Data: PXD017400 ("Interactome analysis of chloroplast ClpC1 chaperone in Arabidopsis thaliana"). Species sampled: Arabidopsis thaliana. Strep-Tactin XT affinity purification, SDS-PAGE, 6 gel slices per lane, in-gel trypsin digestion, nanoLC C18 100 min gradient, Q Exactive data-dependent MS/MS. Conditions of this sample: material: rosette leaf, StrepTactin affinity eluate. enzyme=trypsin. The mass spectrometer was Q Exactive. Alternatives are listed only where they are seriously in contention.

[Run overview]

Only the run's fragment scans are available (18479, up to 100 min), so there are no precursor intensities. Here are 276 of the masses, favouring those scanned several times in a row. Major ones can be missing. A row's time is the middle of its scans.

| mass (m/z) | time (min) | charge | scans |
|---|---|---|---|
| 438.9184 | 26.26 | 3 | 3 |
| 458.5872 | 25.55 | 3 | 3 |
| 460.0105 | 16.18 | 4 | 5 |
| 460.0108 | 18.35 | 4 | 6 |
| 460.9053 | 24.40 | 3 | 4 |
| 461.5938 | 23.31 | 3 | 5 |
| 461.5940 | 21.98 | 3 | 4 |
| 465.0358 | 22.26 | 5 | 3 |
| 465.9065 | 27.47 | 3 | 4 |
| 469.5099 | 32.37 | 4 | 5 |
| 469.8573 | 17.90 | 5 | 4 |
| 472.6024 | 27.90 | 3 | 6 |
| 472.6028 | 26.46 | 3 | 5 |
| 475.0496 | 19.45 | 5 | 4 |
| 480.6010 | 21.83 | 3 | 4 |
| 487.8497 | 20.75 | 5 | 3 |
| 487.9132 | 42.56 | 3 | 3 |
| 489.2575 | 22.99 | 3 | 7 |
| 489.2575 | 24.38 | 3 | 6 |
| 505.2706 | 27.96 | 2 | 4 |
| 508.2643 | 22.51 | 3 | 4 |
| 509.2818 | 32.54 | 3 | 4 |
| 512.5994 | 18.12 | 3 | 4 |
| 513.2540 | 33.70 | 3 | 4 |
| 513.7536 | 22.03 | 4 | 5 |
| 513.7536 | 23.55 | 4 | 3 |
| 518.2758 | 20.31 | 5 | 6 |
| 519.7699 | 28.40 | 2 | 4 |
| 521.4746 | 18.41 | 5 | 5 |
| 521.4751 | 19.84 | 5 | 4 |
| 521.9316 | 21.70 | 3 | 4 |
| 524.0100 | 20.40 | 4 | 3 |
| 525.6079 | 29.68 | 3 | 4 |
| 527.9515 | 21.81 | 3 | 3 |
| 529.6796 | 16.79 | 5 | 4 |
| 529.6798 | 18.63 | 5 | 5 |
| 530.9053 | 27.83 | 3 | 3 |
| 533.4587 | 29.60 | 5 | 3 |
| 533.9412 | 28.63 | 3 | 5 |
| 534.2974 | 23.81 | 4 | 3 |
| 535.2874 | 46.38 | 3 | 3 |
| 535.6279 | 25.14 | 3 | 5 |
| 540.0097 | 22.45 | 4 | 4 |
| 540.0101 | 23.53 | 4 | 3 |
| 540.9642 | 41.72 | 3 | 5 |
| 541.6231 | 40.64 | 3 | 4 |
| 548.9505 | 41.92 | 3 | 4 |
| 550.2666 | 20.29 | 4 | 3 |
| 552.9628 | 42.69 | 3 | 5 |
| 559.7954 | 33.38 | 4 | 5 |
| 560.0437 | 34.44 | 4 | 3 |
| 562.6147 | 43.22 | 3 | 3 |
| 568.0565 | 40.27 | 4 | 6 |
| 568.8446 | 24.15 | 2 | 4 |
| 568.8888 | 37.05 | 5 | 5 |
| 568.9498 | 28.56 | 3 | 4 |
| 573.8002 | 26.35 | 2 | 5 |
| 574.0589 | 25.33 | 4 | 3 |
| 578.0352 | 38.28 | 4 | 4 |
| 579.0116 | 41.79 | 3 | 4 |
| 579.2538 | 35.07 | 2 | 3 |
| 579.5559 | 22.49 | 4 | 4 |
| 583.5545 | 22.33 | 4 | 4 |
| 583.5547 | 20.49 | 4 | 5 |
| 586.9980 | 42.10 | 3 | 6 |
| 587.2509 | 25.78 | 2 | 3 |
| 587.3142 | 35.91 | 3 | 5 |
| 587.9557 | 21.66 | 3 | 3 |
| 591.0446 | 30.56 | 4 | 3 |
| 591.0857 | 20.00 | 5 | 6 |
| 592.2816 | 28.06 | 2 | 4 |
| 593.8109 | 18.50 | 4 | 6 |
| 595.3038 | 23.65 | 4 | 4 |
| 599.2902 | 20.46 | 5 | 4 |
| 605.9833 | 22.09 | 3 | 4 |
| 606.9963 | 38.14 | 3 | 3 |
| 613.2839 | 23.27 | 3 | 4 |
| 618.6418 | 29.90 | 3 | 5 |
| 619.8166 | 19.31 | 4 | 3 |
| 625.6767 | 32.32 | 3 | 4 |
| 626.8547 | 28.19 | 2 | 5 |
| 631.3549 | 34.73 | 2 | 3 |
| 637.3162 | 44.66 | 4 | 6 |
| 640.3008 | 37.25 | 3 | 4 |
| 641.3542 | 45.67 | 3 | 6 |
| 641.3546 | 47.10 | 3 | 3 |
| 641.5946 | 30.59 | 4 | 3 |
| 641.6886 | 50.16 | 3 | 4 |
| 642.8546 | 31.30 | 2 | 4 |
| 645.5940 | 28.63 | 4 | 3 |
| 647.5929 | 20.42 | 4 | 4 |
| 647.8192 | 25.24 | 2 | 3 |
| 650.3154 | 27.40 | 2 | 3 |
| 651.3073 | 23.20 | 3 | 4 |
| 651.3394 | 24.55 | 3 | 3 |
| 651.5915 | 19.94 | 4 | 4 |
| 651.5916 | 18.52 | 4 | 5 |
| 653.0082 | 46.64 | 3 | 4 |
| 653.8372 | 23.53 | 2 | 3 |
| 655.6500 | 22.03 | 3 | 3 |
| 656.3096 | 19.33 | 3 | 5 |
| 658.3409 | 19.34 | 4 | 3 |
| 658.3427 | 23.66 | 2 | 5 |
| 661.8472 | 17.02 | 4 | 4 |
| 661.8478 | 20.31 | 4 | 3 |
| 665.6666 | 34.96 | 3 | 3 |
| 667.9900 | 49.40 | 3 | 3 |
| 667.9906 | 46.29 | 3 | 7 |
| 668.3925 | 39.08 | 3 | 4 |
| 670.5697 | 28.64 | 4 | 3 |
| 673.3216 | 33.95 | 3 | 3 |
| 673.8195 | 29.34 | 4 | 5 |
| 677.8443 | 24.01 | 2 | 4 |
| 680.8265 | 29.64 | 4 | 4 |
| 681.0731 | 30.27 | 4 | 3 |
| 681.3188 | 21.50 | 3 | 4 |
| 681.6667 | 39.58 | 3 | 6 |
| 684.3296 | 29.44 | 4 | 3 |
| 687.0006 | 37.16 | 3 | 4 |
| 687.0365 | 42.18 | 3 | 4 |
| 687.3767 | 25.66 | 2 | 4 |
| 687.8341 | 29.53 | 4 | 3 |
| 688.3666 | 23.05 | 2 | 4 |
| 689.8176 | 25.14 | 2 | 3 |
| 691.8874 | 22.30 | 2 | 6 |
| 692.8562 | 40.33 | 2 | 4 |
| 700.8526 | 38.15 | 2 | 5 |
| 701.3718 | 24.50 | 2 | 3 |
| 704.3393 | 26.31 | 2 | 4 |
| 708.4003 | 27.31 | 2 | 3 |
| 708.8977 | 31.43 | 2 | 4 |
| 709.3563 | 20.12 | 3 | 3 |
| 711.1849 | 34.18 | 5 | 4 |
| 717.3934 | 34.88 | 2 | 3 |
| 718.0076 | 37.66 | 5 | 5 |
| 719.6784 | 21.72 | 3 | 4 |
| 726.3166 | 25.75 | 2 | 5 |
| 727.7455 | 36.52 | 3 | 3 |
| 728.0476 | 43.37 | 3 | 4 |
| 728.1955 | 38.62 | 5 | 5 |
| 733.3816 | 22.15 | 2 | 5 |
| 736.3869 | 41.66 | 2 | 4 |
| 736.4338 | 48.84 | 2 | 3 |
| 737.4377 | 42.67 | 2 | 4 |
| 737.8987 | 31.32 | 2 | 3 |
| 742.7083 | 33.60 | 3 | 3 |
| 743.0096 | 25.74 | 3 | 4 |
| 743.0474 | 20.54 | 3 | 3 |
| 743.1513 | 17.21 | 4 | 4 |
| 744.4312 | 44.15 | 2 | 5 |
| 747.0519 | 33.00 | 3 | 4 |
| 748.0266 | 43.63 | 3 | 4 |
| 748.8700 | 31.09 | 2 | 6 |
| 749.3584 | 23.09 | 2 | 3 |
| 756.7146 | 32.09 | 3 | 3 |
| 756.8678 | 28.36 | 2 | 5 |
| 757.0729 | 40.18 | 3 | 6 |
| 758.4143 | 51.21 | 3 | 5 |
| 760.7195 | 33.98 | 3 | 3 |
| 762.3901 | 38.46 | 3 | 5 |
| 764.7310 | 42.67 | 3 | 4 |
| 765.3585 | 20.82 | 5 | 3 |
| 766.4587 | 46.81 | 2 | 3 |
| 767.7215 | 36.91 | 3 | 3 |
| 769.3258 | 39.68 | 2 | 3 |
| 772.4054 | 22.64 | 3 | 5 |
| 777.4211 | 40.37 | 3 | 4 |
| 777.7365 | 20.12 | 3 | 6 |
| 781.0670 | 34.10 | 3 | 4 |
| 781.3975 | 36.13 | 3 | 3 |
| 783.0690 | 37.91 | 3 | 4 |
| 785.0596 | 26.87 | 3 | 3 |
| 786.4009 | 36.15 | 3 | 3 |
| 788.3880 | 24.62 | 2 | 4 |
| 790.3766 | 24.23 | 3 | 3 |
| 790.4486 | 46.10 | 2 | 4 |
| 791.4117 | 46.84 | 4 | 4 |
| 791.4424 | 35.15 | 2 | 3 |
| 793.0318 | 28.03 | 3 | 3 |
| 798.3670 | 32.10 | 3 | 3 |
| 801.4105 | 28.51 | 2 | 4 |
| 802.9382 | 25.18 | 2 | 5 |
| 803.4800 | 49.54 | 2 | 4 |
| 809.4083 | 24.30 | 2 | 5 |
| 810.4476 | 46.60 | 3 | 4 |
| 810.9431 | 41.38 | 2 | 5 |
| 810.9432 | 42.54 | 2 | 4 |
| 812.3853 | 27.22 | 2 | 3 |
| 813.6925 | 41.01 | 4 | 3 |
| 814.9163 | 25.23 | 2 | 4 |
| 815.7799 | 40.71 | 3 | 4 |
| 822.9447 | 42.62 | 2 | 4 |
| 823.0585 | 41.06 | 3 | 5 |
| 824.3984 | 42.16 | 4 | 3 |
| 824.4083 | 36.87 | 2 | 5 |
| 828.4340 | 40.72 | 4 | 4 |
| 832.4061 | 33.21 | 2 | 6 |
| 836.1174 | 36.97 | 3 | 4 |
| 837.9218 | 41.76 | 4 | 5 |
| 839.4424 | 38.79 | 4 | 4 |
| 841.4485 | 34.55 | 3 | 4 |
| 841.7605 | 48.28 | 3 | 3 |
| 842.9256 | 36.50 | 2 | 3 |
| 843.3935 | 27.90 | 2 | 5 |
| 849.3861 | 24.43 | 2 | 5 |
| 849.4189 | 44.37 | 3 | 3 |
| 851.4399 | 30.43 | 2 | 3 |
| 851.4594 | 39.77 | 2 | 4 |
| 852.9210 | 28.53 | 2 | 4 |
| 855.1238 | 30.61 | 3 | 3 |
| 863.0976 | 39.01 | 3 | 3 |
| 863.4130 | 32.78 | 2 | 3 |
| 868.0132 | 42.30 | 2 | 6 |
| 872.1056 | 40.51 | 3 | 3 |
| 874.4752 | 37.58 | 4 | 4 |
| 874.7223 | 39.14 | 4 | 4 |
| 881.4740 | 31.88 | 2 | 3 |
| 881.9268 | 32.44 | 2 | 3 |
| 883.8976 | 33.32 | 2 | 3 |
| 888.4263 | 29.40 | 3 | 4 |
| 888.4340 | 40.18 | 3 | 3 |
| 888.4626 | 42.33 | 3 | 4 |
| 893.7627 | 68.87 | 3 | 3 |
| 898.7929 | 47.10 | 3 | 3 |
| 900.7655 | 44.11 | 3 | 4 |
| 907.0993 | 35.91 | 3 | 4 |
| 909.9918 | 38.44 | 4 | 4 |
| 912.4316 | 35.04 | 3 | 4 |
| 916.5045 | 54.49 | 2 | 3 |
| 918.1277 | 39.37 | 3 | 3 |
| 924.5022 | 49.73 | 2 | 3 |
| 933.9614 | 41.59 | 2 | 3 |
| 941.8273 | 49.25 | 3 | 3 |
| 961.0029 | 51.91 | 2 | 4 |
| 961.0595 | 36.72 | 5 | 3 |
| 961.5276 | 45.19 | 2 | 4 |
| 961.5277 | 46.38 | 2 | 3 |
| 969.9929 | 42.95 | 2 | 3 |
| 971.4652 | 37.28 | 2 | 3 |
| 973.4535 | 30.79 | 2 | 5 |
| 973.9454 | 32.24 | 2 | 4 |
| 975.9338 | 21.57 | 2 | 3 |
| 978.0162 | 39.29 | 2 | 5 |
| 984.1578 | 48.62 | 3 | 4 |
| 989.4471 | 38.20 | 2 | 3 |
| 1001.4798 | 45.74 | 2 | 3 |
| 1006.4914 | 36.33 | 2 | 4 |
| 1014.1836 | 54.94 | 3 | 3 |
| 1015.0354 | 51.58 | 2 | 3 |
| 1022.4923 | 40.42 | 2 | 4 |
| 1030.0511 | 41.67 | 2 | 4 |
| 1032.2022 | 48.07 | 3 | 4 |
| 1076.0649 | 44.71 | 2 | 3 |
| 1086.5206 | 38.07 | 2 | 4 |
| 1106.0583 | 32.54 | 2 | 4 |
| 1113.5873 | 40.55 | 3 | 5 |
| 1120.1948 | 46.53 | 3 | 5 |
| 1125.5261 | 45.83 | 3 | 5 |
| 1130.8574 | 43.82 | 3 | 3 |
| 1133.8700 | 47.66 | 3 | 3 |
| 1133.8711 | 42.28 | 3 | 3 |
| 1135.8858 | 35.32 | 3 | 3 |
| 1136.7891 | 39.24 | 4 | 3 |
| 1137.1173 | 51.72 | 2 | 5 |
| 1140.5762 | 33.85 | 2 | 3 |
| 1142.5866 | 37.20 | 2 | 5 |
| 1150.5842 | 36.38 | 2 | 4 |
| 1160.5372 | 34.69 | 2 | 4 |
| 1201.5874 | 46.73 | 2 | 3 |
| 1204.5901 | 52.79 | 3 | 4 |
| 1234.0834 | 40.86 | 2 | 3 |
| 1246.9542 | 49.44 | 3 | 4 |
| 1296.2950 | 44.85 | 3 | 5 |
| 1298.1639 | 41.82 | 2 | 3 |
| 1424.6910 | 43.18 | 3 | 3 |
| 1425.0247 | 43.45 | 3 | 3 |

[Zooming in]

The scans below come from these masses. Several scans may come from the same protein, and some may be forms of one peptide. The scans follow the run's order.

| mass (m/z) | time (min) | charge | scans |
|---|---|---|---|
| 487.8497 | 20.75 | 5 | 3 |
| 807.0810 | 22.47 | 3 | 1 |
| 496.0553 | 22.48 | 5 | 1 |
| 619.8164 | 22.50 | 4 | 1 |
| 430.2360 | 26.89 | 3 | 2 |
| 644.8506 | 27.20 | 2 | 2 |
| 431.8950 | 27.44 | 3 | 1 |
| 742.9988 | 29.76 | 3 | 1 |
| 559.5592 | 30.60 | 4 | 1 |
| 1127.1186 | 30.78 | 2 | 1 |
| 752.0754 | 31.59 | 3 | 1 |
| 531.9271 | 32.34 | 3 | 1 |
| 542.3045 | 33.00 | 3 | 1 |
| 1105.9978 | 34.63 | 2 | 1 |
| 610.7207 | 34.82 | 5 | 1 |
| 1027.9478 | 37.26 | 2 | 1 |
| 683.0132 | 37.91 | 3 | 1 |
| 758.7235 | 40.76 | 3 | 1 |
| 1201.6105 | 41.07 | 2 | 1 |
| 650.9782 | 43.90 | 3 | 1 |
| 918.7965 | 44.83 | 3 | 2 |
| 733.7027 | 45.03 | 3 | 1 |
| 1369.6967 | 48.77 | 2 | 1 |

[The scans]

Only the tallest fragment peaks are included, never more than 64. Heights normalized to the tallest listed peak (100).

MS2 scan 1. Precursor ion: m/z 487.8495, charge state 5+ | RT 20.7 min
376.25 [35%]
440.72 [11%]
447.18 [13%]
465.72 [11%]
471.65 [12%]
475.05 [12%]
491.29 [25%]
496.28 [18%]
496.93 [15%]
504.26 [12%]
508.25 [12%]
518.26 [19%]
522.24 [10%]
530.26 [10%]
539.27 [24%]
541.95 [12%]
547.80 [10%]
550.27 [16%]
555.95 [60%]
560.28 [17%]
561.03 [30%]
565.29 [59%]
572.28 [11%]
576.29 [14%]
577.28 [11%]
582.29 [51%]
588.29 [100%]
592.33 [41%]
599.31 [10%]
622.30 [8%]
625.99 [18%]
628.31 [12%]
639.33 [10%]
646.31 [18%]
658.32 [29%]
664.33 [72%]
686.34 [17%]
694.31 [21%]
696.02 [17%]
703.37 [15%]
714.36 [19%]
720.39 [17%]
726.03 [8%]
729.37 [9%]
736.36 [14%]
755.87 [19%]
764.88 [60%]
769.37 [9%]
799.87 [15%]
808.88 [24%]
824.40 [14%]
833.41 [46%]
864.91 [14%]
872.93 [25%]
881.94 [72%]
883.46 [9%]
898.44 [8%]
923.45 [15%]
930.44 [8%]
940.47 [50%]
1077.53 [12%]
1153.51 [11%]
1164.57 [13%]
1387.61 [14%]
Matched peaks: y(3) = 376.25 | y(4) = 491.29 | y(5) = 592.33 | y(6) = 720.39 | y(7) = 883.46 | y(8) = 940.47 | y(9) = 1077.53 | y(9)^2+ = 539.27 | y(10) = 1164.57 | y(11)^2+ = 639.33 | y(13)^2+ = 736.36 | y(14)^2+ = 764.88 | y(15)^2+ = 833.41 | y(15)^3+ = 555.95 | y(16)^2+ = 881.94 | y(16)^3+ = 588.29 | y(17)^3+ = 625.99 | y(18)^3+ = 664.33 | b(5) = 560.28 | b(15)^3+ = 518.26 | y(6)-NH3 = 703.37 | y(8)-NH3 = 923.45 | y(9)-H2O^2+ = 530.26 | y(14)-H2O^2+ = 755.87 | y(15)-H2O^2+ = 824.40 | y(16)-H2O^2+ = 872.93 | b(5)-CH4SO = 496.28 | int PHGGHL = 599.31
Peptide: IM[+15.9949]ALDLPHGGHLSHGYQTDTKK [99%]
Source protein: Serine hydroxymethyltransferase 1, mitochondrial (SHM1, Q9SZJ5) (or a close relative)

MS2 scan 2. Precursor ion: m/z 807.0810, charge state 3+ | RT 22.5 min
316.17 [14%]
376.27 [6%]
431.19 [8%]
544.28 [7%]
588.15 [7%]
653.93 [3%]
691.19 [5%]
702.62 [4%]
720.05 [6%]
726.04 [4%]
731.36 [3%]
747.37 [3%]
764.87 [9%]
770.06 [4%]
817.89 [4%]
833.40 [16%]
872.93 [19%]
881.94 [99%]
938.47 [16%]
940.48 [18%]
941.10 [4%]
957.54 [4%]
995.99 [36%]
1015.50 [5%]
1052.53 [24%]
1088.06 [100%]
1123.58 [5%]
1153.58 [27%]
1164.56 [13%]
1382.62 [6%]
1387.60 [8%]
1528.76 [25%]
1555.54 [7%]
Against scan 1, this peptide measures about 15.99 Da lighter. Shared peaks include that scan's y(8), y(10), y(15)^2+ and y(16)^2+. Shifted by that mass: that scan's b(5) to 544.28.
Matched peaks: y(8) = 940.48 | y(10) = 1164.56 | y(14) = 1528.76 | y(15)^2+ = 833.40 | y(16)^2+ = 881.94 | y(17)^2+ = 938.47 | y(18)^2+ = 995.99 | y(19)^2+ = 1052.53 | y(20)^2+ = 1088.06 | y(21)^2+ = 1153.58 | b(3) = 316.17 | b(5) = 544.28 | y(16)-H2O^2+ = 872.93
Peptide: IMALDLPHGGHLSHGYQTDTKK [90%]
Source protein: Serine hydroxymethyltransferase 1, mitochondrial (SHM1, Q9SZJ5) (or a close relative)

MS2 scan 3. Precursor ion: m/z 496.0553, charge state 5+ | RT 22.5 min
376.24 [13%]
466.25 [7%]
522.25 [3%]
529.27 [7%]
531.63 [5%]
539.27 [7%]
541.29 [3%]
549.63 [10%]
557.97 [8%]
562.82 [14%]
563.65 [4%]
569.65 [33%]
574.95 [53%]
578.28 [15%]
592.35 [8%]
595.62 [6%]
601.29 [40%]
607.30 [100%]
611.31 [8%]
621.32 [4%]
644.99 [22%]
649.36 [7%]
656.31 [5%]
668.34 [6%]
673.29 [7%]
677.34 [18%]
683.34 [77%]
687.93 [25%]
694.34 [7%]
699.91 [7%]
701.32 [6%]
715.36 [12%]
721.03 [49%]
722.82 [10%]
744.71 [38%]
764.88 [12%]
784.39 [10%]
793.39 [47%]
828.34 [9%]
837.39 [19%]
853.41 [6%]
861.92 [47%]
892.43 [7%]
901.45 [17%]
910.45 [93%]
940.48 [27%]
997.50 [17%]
Matched peaks: y(5) = 649.36 | y(7) = 940.48 | y(8) = 997.50 | y(10)^2+ = 611.31 | y(13)^2+ = 764.88 | y(14)^2+ = 793.39 | y(15)^2+ = 861.92 | y(15)^3+ = 574.95 | y(16)^2+ = 910.45 | y(16)^3+ = 607.30 | y(17)^3+ = 644.99 | y(18)^3+ = 683.34 | y(19)^3+ = 721.03 | y(20)^3+ = 744.71 | y(14)-H2O^2+ = 784.39 | y(15)-NH3^2+ = 853.41 | y(16)-H2O^2+ = 901.45
Peptide: IMALDLPHGGHLSHGYQTDTK[+57.0215]K [50%]; or IMALDLPHGGHLSHGYQTD[+57.0215]TKK [15%]; or anything else [35%]
Source protein: Serine hydroxymethyltransferase 1, mitochondrial (SHM1, Q9SZJ5) (or a close relative), if the peptide is right

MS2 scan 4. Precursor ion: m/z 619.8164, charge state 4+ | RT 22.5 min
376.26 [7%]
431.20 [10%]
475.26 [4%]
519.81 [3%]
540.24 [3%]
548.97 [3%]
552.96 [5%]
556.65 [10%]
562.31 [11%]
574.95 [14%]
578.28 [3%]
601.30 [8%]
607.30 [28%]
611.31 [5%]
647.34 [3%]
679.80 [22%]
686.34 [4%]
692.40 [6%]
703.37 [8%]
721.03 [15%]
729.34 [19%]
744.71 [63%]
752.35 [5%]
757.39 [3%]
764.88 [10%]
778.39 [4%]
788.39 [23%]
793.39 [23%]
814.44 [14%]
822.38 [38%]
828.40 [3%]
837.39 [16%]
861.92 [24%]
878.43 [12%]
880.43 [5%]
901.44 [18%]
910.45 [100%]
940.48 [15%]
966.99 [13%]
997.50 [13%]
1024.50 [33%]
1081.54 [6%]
Matched peaks: y(3) = 376.26 | y(7) = 940.48 | y(8) = 997.50 | y(13)^2+ = 764.88 | y(14)^2+ = 793.39 | y(15)^2+ = 861.92 | y(15)^3+ = 574.95 | y(16)^2+ = 910.45 | y(16)^3+ = 607.30 | y(17)^2+ = 966.99 | y(18)^2+ = 1024.50 | y(19)^3+ = 721.03 | y(20)^3+ = 744.71 | y(21)^3+ = 788.39 | y(16)-H2O^2+ = 901.44 | int MALD = 431.20
Peptide: IMALDLPHGGHLSHGYQTD[+57.0215]TKK [20%]; or IMALDLPHGGHLSH[+57.0215]GYQTDTKK [20%]; or IMALDLPHGGH[+57.0215]LSHGYQTDTKK [20%]; or IMALDLPHGGHLSHGYQTDTK[+57.0215]K [5%]; or anything else [35%]
Source protein: Serine hydroxymethyltransferase 1, mitochondrial (SHM1, Q9SZJ5) (or a close relative), if the peptide is right

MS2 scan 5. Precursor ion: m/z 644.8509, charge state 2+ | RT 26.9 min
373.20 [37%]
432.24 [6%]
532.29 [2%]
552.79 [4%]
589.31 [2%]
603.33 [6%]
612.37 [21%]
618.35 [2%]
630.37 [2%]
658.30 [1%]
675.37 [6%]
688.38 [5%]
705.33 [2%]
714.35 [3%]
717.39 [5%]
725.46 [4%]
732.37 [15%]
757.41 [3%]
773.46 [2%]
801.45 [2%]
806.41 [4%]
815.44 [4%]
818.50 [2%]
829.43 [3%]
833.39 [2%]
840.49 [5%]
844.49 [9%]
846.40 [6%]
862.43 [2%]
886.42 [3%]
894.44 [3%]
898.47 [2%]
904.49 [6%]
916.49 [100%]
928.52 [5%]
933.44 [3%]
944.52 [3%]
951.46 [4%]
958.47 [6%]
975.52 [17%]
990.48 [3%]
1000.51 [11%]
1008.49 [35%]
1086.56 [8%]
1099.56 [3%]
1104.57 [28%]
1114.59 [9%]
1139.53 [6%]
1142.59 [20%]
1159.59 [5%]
Matched peaks: y(6) = 757.41 | y(7) = 904.49 | y(8) = 975.52 | y(9) = 1104.57 | y(9)^2+ = 552.79 | b(6) = 688.38 | b(8) = 916.49 | b(10) = 1142.59 | y(9)-H2O = 1086.56 | b(8)-H2O = 898.47 | a(10) = 1114.59 | int FRLD = 532.29
Peptide: ALEAFRLDPEK [99%]
Source protein: Serine hydroxymethyltransferase 1, mitochondrial (SHM1, Q9SZJ5)

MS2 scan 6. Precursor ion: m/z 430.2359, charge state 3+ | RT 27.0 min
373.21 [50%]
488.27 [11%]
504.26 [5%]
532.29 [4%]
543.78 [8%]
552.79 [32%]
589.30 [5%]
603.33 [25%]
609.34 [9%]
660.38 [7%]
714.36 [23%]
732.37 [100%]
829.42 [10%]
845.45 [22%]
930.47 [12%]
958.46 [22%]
Matched peaks: y(3) = 373.21 | y(8)^2+ = 488.27 | y(9)^2+ = 552.79 | y(10)^2+ = 609.34 | b(5) = 532.29 | y(9)-H2O^2+ = 543.78
Peptide: ALEAFRLDPEK [99%]
Source protein: Serine hydroxymethyltransferase 1, mitochondrial (SHM1, Q9SZJ5)

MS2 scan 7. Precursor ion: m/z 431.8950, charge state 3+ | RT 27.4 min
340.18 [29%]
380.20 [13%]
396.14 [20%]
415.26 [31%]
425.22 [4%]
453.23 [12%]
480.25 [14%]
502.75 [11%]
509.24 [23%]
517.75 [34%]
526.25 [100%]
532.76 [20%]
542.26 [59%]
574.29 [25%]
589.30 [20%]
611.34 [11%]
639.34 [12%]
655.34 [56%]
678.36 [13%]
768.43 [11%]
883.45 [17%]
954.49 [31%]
Matched peaks: y(4) = 542.26 | y(5) = 655.34 | y(6) = 768.43 | y(7) = 883.45 | y(8) = 954.49 | b(3) = 340.18 | b(5) = 526.25 | b(6) = 639.34 | b(10)^2+ = 574.29 | a(6) = 611.34 | int IEHE = 509.24
Peptide: PEIADIIEHEK [99%]
Source protein: Serine hydroxymethyltransferase 1, mitochondrial (SHM1, Q9SZJ5)

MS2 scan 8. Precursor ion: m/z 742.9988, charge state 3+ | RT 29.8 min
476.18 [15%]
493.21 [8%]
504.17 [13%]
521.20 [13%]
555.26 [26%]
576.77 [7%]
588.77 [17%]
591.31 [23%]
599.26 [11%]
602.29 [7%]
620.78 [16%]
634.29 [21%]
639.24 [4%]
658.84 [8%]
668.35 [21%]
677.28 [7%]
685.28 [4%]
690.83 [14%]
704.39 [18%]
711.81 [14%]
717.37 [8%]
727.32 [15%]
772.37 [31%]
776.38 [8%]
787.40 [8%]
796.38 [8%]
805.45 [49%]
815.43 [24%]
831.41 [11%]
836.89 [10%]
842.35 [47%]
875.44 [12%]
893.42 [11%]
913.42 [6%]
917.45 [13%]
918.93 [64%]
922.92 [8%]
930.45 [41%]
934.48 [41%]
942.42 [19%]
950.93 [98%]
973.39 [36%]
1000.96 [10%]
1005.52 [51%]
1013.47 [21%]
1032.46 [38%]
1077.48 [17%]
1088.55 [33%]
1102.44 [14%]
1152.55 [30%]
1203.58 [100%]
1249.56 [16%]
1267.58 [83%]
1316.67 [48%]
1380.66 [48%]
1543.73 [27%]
Matched peaks: y(4) = 591.31 | y(5) = 704.39 | y(6) = 805.45 | y(7) = 934.48 | y(8) = 1005.52 | y(9) = 1152.55 | y(9)^2+ = 576.77 | y(10) = 1267.58 | y(10)^2+ = 634.29 | y(11) = 1380.66 | y(11)^2+ = 690.83 | y(12) = 1543.73 | y(12)^2+ = 772.37 | y(13)^2+ = 836.89 | y(16)^2+ = 950.93 | y(17)^2+ = 1032.46 | y(7)-NH3 = 917.45 | y(9)-CH4SO = 1088.55 | y(10)-CH4SO = 1203.58 | y(10)-H2O = 1249.56 | y(10)-CH4SO^2+ = 602.29 | y(11)-CH4SO = 1316.67 | y(15)-H2O^2+ = 913.42 | y(16)-CH4SO^2+ = 918.93
Peptide: YYGGNEYIDM[+15.9949]AETLC[+57.0215]QKR [99%]
Source protein: Serine hydroxymethyltransferase 1, mitochondrial (SHM1, Q9SZJ5) (or a close relative)

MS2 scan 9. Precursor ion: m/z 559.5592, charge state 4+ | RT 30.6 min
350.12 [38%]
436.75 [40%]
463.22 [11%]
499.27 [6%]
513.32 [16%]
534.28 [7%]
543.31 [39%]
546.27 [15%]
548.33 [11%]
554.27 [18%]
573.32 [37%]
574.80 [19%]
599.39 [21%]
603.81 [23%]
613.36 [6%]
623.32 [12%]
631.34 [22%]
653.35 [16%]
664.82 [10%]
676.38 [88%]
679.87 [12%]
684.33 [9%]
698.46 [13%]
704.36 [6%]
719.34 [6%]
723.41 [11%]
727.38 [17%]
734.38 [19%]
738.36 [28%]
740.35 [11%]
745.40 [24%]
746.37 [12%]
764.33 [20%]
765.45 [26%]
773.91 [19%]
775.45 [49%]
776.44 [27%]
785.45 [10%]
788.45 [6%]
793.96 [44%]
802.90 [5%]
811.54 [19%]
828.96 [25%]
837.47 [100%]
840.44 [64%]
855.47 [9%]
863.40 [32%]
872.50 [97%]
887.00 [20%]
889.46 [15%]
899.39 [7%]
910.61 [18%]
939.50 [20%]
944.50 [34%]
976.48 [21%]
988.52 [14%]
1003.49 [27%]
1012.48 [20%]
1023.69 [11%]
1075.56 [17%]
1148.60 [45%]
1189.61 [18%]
Matched peaks: y(5) = 599.39 | y(6) = 698.46 | y(7) = 811.54 | y(8) = 910.61 | y(9) = 1023.69 | y(14)^2+ = 765.45 | y(15)^2+ = 793.96 | y(16)^2+ = 837.47 | y(17)^2+ = 887.00 | b(4) = 463.22 | y(15)-NH3^2+ = 785.45 | y(16)-NH3^2+ = 828.96
Peptide: GYELVSGGTD[-18.0106]NHLVLVNLKPK [25%]; or GYELVSGGT[-18.0106]DNHLVLVNLKPK [10%]; or anything else [65%]
Source protein: Serine hydroxymethyltransferase 1, mitochondrial (SHM1, Q9SZJ5), if the peptide is right

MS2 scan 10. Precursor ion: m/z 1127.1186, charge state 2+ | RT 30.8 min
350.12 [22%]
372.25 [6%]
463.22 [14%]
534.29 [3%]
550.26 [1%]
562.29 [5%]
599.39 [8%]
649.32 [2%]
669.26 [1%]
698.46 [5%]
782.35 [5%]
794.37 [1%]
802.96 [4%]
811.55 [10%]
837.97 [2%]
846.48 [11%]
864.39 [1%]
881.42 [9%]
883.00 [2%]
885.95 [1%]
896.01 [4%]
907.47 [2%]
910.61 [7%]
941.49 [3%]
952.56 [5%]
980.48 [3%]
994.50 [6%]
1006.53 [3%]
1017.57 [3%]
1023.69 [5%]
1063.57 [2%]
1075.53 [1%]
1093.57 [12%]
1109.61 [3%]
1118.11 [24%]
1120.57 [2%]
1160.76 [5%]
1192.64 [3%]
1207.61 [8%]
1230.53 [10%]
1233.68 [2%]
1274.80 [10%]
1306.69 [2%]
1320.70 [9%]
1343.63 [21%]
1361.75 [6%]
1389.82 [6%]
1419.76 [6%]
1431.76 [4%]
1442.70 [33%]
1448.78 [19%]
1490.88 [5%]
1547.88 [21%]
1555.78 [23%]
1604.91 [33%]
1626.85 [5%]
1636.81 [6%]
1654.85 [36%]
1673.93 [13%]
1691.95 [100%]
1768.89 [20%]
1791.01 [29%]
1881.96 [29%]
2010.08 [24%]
Matched peaks: y(3) = 372.25 | y(5) = 599.39 | y(6) = 698.46 | y(7) = 811.55 | y(8) = 910.61 | y(9) = 1023.69 | y(10) = 1160.76 | y(11) = 1274.80 | y(12) = 1389.82 | y(13) = 1490.88 | y(14) = 1547.88 | y(15) = 1604.91 | y(15)^2+ = 802.96 | y(16) = 1691.95 | y(16)^2+ = 846.48 | y(17) = 1791.01 | y(17)^2+ = 896.01 | y(18)^2+ = 952.56 | b(4) = 463.22 | b(5) = 562.29 | b(6) = 649.32 | b(12) = 1230.53 | b(13) = 1343.63 | b(14) = 1442.70 | b(15) = 1555.78 | b(16) = 1654.85 | b(17) = 1768.89 | b(18) = 1881.96 | b(18)^2+ = 941.49 | b(19) = 2010.08 | y(16)-H2O = 1673.93 | y(16)-NH3^2+ = 837.97 | b(16)-H2O = 1636.81 | a(5) = 534.29 | a(16) = 1626.85 | precursor-H2O^2+ = 1118.11
Peptide: GYELVSGGTDNHLVLVNLKPK [99%]
Source protein: Serine hydroxymethyltransferase 1, mitochondrial (SHM1, Q9SZJ5)

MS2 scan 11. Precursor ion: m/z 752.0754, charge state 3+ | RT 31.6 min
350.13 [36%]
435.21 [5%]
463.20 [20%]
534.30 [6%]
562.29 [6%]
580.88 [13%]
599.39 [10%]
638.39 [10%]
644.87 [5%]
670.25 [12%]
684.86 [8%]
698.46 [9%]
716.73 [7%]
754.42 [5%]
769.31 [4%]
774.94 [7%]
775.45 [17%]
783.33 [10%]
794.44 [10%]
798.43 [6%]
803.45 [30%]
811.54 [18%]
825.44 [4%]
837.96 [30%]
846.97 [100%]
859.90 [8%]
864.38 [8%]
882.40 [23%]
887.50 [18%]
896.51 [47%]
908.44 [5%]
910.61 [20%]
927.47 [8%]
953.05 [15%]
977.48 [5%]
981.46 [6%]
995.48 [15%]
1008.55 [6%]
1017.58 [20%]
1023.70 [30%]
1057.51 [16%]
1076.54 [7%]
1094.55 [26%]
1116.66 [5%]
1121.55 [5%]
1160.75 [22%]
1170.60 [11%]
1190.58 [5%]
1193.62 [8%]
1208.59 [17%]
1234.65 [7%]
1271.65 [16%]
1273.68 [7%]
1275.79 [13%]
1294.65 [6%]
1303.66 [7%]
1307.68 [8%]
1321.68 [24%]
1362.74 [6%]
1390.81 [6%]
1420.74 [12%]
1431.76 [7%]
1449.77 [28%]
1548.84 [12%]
Compared with scan 10, the neutral mass is about 0.98 Da heavier. Recurring here: that scan's b(5), y(5), y(6), y(7), y(8), y(9) and y(10). Moved by the same mass, divided by the ion's charge: scan 10's y(11) to 1275.79, y(12) to 1390.81, y(15)^2+ to 803.45, y(16)^2+ to 846.97, y(17)^2+ to 896.51.
Matched peaks: y(5) = 599.39 | y(6) = 698.46 | y(7) = 811.54 | y(8) = 910.61 | y(9) = 1023.70 | y(10) = 1160.75 | y(10)^2+ = 580.88 | y(11) = 1275.79 | y(11)^2+ = 638.39 | y(12) = 1390.81 | y(14)^2+ = 774.94 | y(15)^2+ = 803.45 | y(16)^2+ = 846.97 | y(17)^2+ = 896.51 | y(18)^2+ = 953.05 | y(19)^2+ = 1017.58 | b(3) = 350.13 | b(5) = 562.29 | y(15)-H2O^2+ = 794.44 | y(16)-H2O^2+ = 837.96 | y(17)-H2O^2+ = 887.50
Peptide: GYELVSGGTDN[+0.9840]HLVLVNLKPK [99%]
Source protein: Serine hydroxymethyltransferase 1, mitochondrial (SHM1, Q9SZJ5)

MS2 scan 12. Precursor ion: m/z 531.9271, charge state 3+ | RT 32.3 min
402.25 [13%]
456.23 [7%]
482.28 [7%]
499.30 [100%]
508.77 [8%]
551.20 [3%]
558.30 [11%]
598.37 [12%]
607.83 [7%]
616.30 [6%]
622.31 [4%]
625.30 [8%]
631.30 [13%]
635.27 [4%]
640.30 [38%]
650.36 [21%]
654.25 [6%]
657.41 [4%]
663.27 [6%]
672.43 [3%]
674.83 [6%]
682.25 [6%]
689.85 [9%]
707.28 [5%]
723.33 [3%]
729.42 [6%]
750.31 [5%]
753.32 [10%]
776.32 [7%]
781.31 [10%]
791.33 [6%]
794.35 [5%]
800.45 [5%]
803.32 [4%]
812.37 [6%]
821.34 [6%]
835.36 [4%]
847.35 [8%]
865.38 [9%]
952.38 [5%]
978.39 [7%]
Matched peaks: y(4) = 402.25 | y(5) = 499.30 | y(6) = 598.37 | y(7) = 729.42 | y(8) = 800.45 | y(13)^2+ = 640.30 | y(14)^2+ = 689.85 | b(7) = 707.28 | y(5)-NH3 = 482.28 | y(13)-H2O^2+ = 631.30 | b(8)-H2O = 776.32 | b(9)-H2O = 847.35 | b(10)-H2O = 978.39 | int PGD[+23.9581]VSA = 551.20
Peptide: NTVPGDVSAMVPGGIR, carrying an aluminium ion in place of three protons (+23.958 Da) at an undetermined site [90%]
Source protein: Serine hydroxymethyltransferase 1, mitochondrial (SHM1, Q9SZJ5) (or a close relative)

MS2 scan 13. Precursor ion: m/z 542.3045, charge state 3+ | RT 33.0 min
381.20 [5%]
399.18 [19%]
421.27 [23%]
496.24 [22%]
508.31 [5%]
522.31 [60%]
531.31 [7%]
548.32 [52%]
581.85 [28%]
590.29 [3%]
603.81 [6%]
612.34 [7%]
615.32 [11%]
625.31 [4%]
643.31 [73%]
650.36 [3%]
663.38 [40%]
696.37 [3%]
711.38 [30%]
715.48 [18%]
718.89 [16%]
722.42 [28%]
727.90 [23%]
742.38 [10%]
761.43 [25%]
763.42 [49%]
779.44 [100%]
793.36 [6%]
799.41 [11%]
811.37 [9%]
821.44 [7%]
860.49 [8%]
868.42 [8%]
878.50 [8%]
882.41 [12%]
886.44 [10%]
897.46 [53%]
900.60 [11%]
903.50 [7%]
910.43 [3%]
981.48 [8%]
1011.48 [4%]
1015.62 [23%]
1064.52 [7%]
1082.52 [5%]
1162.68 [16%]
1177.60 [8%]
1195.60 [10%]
Matched peaks: y(7) = 715.48 | y(8) = 900.60 | y(9) = 1015.62 | y(9)^2+ = 508.31 | y(10) = 1162.68 | y(10)^2+ = 581.85 | y(11)^2+ = 663.38 | y(12)^2+ = 727.90 | y(13)^2+ = 763.42 | b(7) = 910.43 | b(8) = 981.48 | y(12)-H2O^2+ = 718.89
Peptide: VAEYFDK[+57.0215]AVTIALK [70%]; or anything else [30%]
Source protein: Serine hydroxymethyltransferase 1, mitochondrial (SHM1, Q9SZJ5), if the peptide is right

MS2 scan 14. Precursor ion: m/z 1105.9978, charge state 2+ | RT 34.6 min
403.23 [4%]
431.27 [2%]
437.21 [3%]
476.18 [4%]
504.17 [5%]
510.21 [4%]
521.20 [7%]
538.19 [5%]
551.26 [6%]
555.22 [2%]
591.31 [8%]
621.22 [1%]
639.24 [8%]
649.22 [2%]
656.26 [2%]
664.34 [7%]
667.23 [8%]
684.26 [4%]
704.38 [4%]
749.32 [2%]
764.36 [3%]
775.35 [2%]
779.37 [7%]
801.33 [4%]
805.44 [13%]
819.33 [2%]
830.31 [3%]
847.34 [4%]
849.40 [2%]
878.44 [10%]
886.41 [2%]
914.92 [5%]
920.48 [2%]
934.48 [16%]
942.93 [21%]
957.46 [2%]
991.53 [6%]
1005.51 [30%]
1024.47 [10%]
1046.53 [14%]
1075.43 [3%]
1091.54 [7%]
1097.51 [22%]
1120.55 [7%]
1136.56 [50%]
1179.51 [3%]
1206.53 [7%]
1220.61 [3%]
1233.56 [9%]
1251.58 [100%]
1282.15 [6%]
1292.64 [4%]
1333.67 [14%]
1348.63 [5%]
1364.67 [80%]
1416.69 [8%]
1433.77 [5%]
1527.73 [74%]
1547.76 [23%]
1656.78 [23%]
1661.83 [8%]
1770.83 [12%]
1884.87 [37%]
Relative to scan 8, the neutral mass is about 15.99 Da lighter. Shared peaks include that scan's y(4), y(5), y(6), y(7) and y(8). Shifted by that mass, divided by the ion's charge: that scan's y(9) to 1136.56, y(10) to 1251.58, y(11) to 1364.67, y(12) to 1527.73, y(12)^2+ to 764.36.
Matched peaks: y(3) = 431.27 | y(4) = 591.31 | y(5) = 704.38 | y(6) = 805.44 | y(7) = 934.48 | y(8) = 1005.51 | y(9) = 1136.56 | y(10) = 1251.58 | y(11) = 1364.67 | y(12) = 1527.73 | y(12)^2+ = 764.36 | y(13) = 1656.78 | y(14) = 1770.83 | y(16) = 1884.87 | y(16)^2+ = 942.93 | y(17)^2+ = 1024.47 | b(5) = 555.22 | b(6) = 684.26 | b(7) = 847.34 | b(9) = 1075.43 | y(10)-H2O = 1233.56 | b(5)-NH3 = 538.19 | b(6)-NH3 = 667.23 | b(7)-NH3 = 830.31 | a(7) = 819.33
Peptide: YYGGNEYIDMAETLC[+57.0215]QKR [99%]
Source protein: Serine hydroxymethyltransferase 1, mitochondrial (SHM1, Q9SZJ5) (or a close relative)

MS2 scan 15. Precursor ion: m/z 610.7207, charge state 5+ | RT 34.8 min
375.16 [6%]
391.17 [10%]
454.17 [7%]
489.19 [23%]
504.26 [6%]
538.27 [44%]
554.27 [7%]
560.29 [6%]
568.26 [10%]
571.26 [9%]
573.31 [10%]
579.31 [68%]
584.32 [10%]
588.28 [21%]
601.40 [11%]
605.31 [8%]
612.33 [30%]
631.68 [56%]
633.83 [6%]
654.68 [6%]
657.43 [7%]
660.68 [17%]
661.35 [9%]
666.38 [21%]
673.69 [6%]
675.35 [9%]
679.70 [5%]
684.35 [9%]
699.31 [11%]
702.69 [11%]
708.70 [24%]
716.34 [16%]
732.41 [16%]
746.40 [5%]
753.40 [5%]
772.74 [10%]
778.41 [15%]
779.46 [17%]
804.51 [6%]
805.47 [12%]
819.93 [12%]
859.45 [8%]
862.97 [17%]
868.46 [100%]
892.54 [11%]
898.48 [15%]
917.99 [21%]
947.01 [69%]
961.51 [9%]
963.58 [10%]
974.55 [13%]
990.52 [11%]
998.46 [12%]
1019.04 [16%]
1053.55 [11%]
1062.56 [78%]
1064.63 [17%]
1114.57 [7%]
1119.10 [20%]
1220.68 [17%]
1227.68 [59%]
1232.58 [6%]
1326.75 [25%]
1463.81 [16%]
Matched peaks: y(4) = 538.27 | y(5) = 666.38 | y(6) = 779.46 | y(7) = 892.54 | y(8) = 963.58 | y(9) = 1064.63 | y(10) = 1227.68 | y(11) = 1326.75 | y(12) = 1463.81 | y(12)^2+ = 732.41 | y(14)^2+ = 862.97 | y(15)^2+ = 898.48 | y(16)^2+ = 947.01 | y(16)^3+ = 631.68 | y(17)^2+ = 990.52 | y(17)^3+ = 660.68 | y(18)^2+ = 1019.04 | y(18)^3+ = 679.70 | y(19)^2+ = 1062.56 | y(19)^3+ = 708.70 | y(20)^2+ = 1119.10 | y(20)^3+ = 746.40 | b(3) = 375.16 | b(5) = 588.28 | b(6) = 716.34 | y(19)-H2O^2+ = 1053.55 | b(5)-NH3 = 571.26 | b(6)-NH3 = 699.31 | a(5) = 560.29
Peptide: W[+31.9898]GVNVQPLSGSPANFHVYTALLKPHER [85%]; or anything else [15%]
Source protein: Serine hydroxymethyltransferase 1, mitochondrial (SHM1, Q9SZJ5)

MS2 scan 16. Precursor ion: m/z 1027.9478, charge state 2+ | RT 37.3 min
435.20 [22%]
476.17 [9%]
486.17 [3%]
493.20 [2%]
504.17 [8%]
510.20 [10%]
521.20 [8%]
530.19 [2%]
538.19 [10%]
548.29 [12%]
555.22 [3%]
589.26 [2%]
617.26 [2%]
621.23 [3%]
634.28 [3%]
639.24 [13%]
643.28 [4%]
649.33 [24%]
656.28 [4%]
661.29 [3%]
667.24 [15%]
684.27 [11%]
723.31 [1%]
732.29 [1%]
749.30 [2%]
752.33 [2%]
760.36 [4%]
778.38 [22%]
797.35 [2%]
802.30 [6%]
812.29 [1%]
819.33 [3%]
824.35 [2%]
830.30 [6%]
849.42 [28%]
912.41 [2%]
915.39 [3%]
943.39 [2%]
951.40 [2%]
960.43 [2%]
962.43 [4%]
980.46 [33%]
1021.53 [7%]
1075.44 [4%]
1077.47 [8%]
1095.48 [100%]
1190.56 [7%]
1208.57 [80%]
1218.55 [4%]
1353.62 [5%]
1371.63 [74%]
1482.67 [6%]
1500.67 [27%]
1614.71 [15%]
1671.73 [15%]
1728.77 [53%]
Against scan 14, this peptide measures about 156.10 Da lighter. The peaks in common include that scan's b(5), b(6) and b(9). Shifted by that mass: that scan's y(4) to 435.20 (y(3) here), y(5) to 548.29 (y(4) here), y(6) to 649.33 (y(5) here), y(7) to 778.38 (y(6) here), y(8) to 849.42 (y(7) here).
Matched peaks: y(3) = 435.20 | y(4) = 548.29 | y(5) = 649.33 | y(6) = 778.38 | y(7) = 849.42 | y(8) = 980.46 | y(9) = 1095.48 | y(10) = 1208.57 | y(11) = 1371.63 | y(12) = 1500.67 | y(13) = 1614.71 | y(14) = 1671.73 | y(15) = 1728.77 | b(5) = 555.22 | b(6) = 684.27 | b(9) = 1075.44 | y(6)-H2O = 760.36 | y(8)-H2O = 962.43 | y(9)-H2O = 1077.47 | y(10)-H2O = 1190.56 | y(11)-H2O = 1353.62 | y(12)-H2O = 1482.67 | b(5)-NH3 = 538.19 | b(6)-NH3 = 667.24 | b(7)-NH3 = 830.30 | b(8)-NH3 = 943.39
Peptide: YYGGNEYIDMAETLC[+57.0215]QK [99%]
Source protein: Serine hydroxymethyltransferase 1, mitochondrial (SHM1, Q9SZJ5) (or a close relative)

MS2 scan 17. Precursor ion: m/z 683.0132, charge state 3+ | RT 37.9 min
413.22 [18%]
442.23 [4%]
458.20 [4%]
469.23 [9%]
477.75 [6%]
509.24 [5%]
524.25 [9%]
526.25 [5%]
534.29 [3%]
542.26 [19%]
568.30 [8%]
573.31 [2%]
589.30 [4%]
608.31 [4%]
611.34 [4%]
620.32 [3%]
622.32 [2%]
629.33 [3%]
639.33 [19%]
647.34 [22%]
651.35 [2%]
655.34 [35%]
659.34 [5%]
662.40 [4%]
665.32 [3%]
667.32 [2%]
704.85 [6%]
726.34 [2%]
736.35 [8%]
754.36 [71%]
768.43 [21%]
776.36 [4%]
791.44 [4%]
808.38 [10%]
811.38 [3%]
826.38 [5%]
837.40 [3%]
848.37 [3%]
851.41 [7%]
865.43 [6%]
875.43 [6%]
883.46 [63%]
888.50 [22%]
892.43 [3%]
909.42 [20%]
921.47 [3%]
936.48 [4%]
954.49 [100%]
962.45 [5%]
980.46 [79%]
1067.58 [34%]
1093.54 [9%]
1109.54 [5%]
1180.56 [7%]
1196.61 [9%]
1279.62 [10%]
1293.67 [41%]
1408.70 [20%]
Relative to scan 7, this peptide measures about 753.35 Da heavier. The peaks in common include scan 7's y(4), y(5), y(6), y(7) and y(8). Moved by the same mass: scan 7's b(3) to 1093.54 (b(10) here), b(5) to 1279.62 (b(12) here).
Matched peaks: y(3) = 413.22 | y(4) = 542.26 | y(5) = 655.34 | y(6) = 768.43 | y(7) = 883.46 | y(7)^2+ = 442.23 | y(8) = 954.49 | y(8)^2+ = 477.75 | y(9) = 1067.58 | y(9)^2+ = 534.29 | y(10) = 1196.61 | y(11) = 1293.67 | y(11)^2+ = 647.34 | y(12) = 1408.70 | y(12)^2+ = 704.85 | b(6) = 639.33 | b(7) = 754.36 | b(8) = 851.41 | b(9) = 980.46 | b(10) = 1093.54 | b(12) = 1279.62 | y(4)-H2O = 524.25 | y(7)-H2O = 865.43 | y(8)-H2O = 936.48 | y(8)-NH3^2+ = 469.23 | b(7)-H2O = 736.35 | b(9)-H2O = 962.45 | a(6) = 611.34 | int PLEEV = 568.30
Peptide: APLEEVDPEIADIIEHEK [99%]
Source protein: Serine hydroxymethyltransferase 1, mitochondrial (SHM1, Q9SZJ5)

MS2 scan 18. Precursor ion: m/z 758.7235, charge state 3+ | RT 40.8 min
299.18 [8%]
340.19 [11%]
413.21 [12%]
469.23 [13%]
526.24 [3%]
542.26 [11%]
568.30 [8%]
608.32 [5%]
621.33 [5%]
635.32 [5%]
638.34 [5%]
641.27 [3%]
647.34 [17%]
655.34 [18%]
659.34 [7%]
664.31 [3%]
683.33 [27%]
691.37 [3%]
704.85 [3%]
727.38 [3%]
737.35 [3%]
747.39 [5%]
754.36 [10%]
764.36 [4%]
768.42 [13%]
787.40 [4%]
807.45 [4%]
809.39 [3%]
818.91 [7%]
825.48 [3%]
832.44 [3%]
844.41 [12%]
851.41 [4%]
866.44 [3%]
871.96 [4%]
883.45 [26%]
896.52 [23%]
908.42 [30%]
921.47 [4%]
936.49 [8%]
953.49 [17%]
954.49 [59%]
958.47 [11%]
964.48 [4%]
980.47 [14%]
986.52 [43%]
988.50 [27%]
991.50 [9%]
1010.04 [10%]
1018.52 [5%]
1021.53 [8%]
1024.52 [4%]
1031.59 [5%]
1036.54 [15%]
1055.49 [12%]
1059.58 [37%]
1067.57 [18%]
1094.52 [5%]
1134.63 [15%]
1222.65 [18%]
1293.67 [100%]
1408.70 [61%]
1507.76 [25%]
Against scan 17, this peptide measures about 227.13 Da heavier. Recurring here: that scan's y(6), y(7), y(8), y(9), y(11), y(11)^2+, y(12) and y(12)^2+.
Matched peaks: y(3) = 413.21 | y(4) = 542.26 | y(5) = 655.34 | y(6) = 768.42 | y(7) = 883.45 | y(8) = 954.49 | y(9) = 1067.57 | y(11) = 1293.67 | y(11)^2+ = 647.34 | y(12) = 1408.70 | y(12)^2+ = 704.85 | y(13) = 1507.76 | y(14)^2+ = 818.91 | y(17)^2+ = 988.50 | b(6) = 638.34 | y(8)-H2O = 936.49 | y(8)-NH3^2+ = 469.23 | b(6)-NH3 = 621.33 | b(18)-NH3^2+ = 991.50
Peptide: LNAPLEEVDPEIADIIEHEK [99%]
Source protein: Serine hydroxymethyltransferase 1, mitochondrial (SHM1, Q9SZJ5)

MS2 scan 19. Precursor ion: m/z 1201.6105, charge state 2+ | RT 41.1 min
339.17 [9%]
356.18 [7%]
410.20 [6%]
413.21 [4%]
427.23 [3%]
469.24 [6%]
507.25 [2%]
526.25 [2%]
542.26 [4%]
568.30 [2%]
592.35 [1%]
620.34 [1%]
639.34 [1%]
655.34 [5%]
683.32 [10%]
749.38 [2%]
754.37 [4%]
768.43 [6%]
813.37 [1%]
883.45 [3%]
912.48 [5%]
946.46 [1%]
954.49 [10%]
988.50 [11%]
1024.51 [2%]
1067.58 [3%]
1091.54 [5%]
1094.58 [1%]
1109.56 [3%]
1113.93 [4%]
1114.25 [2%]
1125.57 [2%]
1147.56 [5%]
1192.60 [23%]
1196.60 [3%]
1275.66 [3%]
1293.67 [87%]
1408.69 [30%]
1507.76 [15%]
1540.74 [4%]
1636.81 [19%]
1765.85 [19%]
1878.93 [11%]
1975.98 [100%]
Against scan 18, the neutral mass is about 128.06 Da heavier. The peaks in common include that scan's y(6), y(7), y(8), y(9), y(11), y(12), y(13) and y(17)^2+.
Matched peaks: y(3) = 413.21 | y(4) = 542.26 | y(5) = 655.34 | y(6) = 768.43 | y(7) = 883.45 | y(8) = 954.49 | y(9) = 1067.58 | y(10) = 1196.60 | y(11) = 1293.67 | y(12) = 1408.69 | y(13) = 1507.76 | y(14) = 1636.81 | y(15) = 1765.85 | y(16) = 1878.93 | y(17) = 1975.98 | y(17)^2+ = 988.50 | b(4) = 427.23 | b(10) = 1109.56 | y(11)-H2O = 1275.66 | b(3)-NH3 = 339.17 | b(4)-NH3 = 410.20 | b(5)-NH3 = 507.25 | b(6)-NH3 = 620.34 | b(7)-NH3 = 749.38 | b(10)-H2O = 1091.54 | precursor-H2O^2+ = 1192.60 | int PLEEV = 568.30 | int PEIADI = 639.34 | int PLEEVD = 683.32
Peptide: QLNAPLEEVDPEIADIIEHEK [99%]
Source protein: Serine hydroxymethyltransferase 1, mitochondrial (SHM1, Q9SZJ5)

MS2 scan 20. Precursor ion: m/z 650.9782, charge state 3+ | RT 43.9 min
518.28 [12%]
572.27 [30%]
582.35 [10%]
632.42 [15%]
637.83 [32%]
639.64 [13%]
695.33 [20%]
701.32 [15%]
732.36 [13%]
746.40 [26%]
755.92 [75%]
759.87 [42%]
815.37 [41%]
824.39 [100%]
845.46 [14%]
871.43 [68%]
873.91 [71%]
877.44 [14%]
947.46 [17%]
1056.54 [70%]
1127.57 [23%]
Matched peaks: y(4) = 572.27 | y(5) = 701.32 | y(7) = 871.43 | y(8) = 1056.54 | y(9) = 1127.57 | y(10)^2+ = 637.83 | y(11)^2+ = 695.33 | y(12)^2+ = 759.87 | y(13)^2+ = 824.39 | y(14)^2+ = 873.91 | y(15)^2+ = 947.46 | y(13)-H2O^2+ = 815.37
Peptide: GFVEEDFAK[+57.0215]VAEYFDK [90%]
Source protein: Serine hydroxymethyltransferase 1, mitochondrial (SHM1, Q9SZJ5)

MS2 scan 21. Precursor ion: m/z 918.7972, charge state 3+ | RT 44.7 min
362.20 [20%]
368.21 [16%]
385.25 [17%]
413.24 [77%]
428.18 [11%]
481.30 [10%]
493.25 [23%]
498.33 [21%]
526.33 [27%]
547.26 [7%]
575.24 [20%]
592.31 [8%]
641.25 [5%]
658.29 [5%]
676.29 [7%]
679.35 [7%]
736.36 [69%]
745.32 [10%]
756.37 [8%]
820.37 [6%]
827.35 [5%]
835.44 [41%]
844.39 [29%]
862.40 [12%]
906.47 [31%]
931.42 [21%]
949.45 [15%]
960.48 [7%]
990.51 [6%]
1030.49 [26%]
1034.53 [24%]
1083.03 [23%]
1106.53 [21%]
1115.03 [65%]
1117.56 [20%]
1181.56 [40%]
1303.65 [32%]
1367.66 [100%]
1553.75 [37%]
Matched peaks: y(3) = 362.20 | y(4) = 493.25 | y(5) = 592.31 | y(6) = 679.35 | y(7) = 736.36 | y(8) = 835.44 | y(9) = 906.47 | y(10) = 1034.53 | y(11) = 1181.56 | y(13) = 1367.66 | y(15) = 1553.75 | y(21)^2+ = 1115.03 | b(4) = 413.24 | b(5) = 526.33 | y(11)-CH4SO = 1117.56 | y(18)-H2O^2+ = 949.45 | y(21)-CH4SO^2+ = 1083.03 | y(21)-NH3^2+ = 1106.53 | a(5) = 498.33 | int PSEN = 428.18 | int PSENF = 575.24 | int PSENFT = 676.29
Peptide: GLELIPSENFTSVSVM[+15.9949]QAVGSVMTNK [99%]
Source protein: Serine hydroxymethyltransferase 1, mitochondrial (SHM1, Q9SZJ5)

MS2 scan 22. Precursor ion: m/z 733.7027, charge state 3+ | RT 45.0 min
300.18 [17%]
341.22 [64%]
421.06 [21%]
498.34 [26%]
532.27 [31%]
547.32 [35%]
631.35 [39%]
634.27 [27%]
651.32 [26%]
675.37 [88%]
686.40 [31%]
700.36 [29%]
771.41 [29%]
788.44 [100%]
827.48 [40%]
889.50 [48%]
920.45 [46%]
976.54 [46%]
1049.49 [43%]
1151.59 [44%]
Matched peaks: y(5) = 547.32 | y(6) = 675.37 | y(7) = 788.44 | y(8) = 889.50 | y(9) = 976.54 | b(4) = 532.27 | b(5) = 631.35 | b(8) = 920.45 | b(9) = 1049.49 | b(6)-H2O = 700.36 | b(7)-H2O = 771.41
Peptide: [+27.9949]-LKDFVSAMESSSTIQSEIAK [30%]; or anything else [70%]
Source protein: Serine hydroxymethyltransferase 1, mitochondrial (SHM1, Q9SZJ5), if the peptide is right

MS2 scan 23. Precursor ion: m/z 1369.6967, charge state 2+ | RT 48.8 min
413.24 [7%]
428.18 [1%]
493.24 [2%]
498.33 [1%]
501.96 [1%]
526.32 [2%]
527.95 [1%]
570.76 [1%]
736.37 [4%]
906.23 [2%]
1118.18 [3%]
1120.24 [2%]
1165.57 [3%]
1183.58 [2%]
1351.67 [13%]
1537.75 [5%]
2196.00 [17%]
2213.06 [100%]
Relative to scan 21, this peptide measures about 15.99 Da lighter. Recurring here: scan 21's b(4), b(5), y(4) and y(7). Shifted by that mass: scan 21's y(11) to 1165.57, y(13) to 1351.67, y(15) to 1537.75.
Matched peaks: y(4) = 493.24 | y(7) = 736.37 | y(11) = 1165.57 | y(13) = 1351.67 | y(15) = 1537.75 | y(21) = 2213.06 | b(4) = 413.24 | b(5) = 526.32 | y(21)-NH3 = 2196.00 | b(11)-H2O = 1183.58 | a(5) = 498.33 | int PSEN = 428.18
Peptide: GLELIPSENFTSVSVMQAVGSVMTNK [90%]
Source protein: Serine hydroxymethyltransferase 1, mitochondrial (SHM1, Q9SZJ5)

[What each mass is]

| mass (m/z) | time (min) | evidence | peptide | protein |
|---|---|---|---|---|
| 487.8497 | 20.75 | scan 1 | IM[+15.9949]ALDLPHGGHLSHGYQTDTKK | SHM1 (or a close relative) |
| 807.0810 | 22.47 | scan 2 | IMALDLPHGGHLSHGYQTDTKK | SHM1 (or a close relative) |
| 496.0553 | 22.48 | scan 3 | IMALDLPHGGHLSHGYQTDTK[+57.0215]K (only a guess) | SHM1 (or a close relative), if the peptide is right |
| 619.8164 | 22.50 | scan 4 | IMALDLPHGGHLSHGYQTD[+57.0215]TKK (only a guess) | SHM1 (or a close relative), if the peptide is right |
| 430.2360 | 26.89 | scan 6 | ALEAFRLDPEK | SHM1 |
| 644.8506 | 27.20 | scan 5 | ALEAFRLDPEK | SHM1 |
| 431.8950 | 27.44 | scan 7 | PEIADIIEHEK | SHM1 |
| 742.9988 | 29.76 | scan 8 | YYGGNEYIDM[+15.9949]AETLC[+57.0215]QKR | SHM1 (or a close relative) |
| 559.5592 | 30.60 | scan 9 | GYELVSGGTD[-18.0106]NHLVLVNLKPK (only a guess) | SHM1, if the peptide is right |
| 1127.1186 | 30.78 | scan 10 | GYELVSGGTDNHLVLVNLKPK | SHM1 |
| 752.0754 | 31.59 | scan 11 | GYELVSGGTDN[+0.9840]HLVLVNLKPK | SHM1 |
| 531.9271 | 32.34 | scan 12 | NTVPGDVSAMVPGGIR plus an aluminium ion in place of three protons (+23.958 Da), site not determined | SHM1 (or a close relative) |
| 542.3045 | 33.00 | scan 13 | VAEYFDK[+57.0215]AVTIALK (uncertain) | SHM1, if the peptide is right |
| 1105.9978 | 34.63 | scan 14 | YYGGNEYIDMAETLC[+57.0215]QKR | SHM1 (or a close relative) |
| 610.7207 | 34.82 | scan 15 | W[+31.9898]GVNVQPLSGSPANFHVYTALLKPHER | SHM1 |
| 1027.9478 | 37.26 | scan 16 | YYGGNEYIDMAETLC[+57.0215]QK | SHM1 (or a close relative) |
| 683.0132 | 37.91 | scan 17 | APLEEVDPEIADIIEHEK | SHM1 |
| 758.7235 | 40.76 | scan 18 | LNAPLEEVDPEIADIIEHEK | SHM1 |
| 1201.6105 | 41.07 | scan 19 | QLNAPLEEVDPEIADIIEHEK | SHM1 |
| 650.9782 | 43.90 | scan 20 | GFVEEDFAK[+57.0215]VAEYFDK | SHM1 |
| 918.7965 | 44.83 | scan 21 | GLELIPSENFTSVSVM[+15.9949]QAVGSVMTNK | SHM1 |
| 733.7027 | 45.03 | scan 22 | [+27.9949]-LKDFVSAMESSSTIQSEIAK (only a guess) | SHM1, if the peptide is right |
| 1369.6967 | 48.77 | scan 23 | GLELIPSENFTSVSVMQAVGSVMTNK | SHM1 |

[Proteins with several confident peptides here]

- Scans 1, 2, 5, 6, 7, 8, 10, 11, 12, 14, 15, 16, 17, 18, 19, 20, 21 and 23: 13 peptides of Serine hydroxymethyltransferase 1, mitochondrial (SHM1, Q9SZJ5). These scans cover residues 50-70, 76-101, 111-188, 374-394, 415-430 and 440-455 of its 517 residues. 4 of the peptides could also come from a close relative. Scans 3, 4, 9, 13 and 22 may belong here too.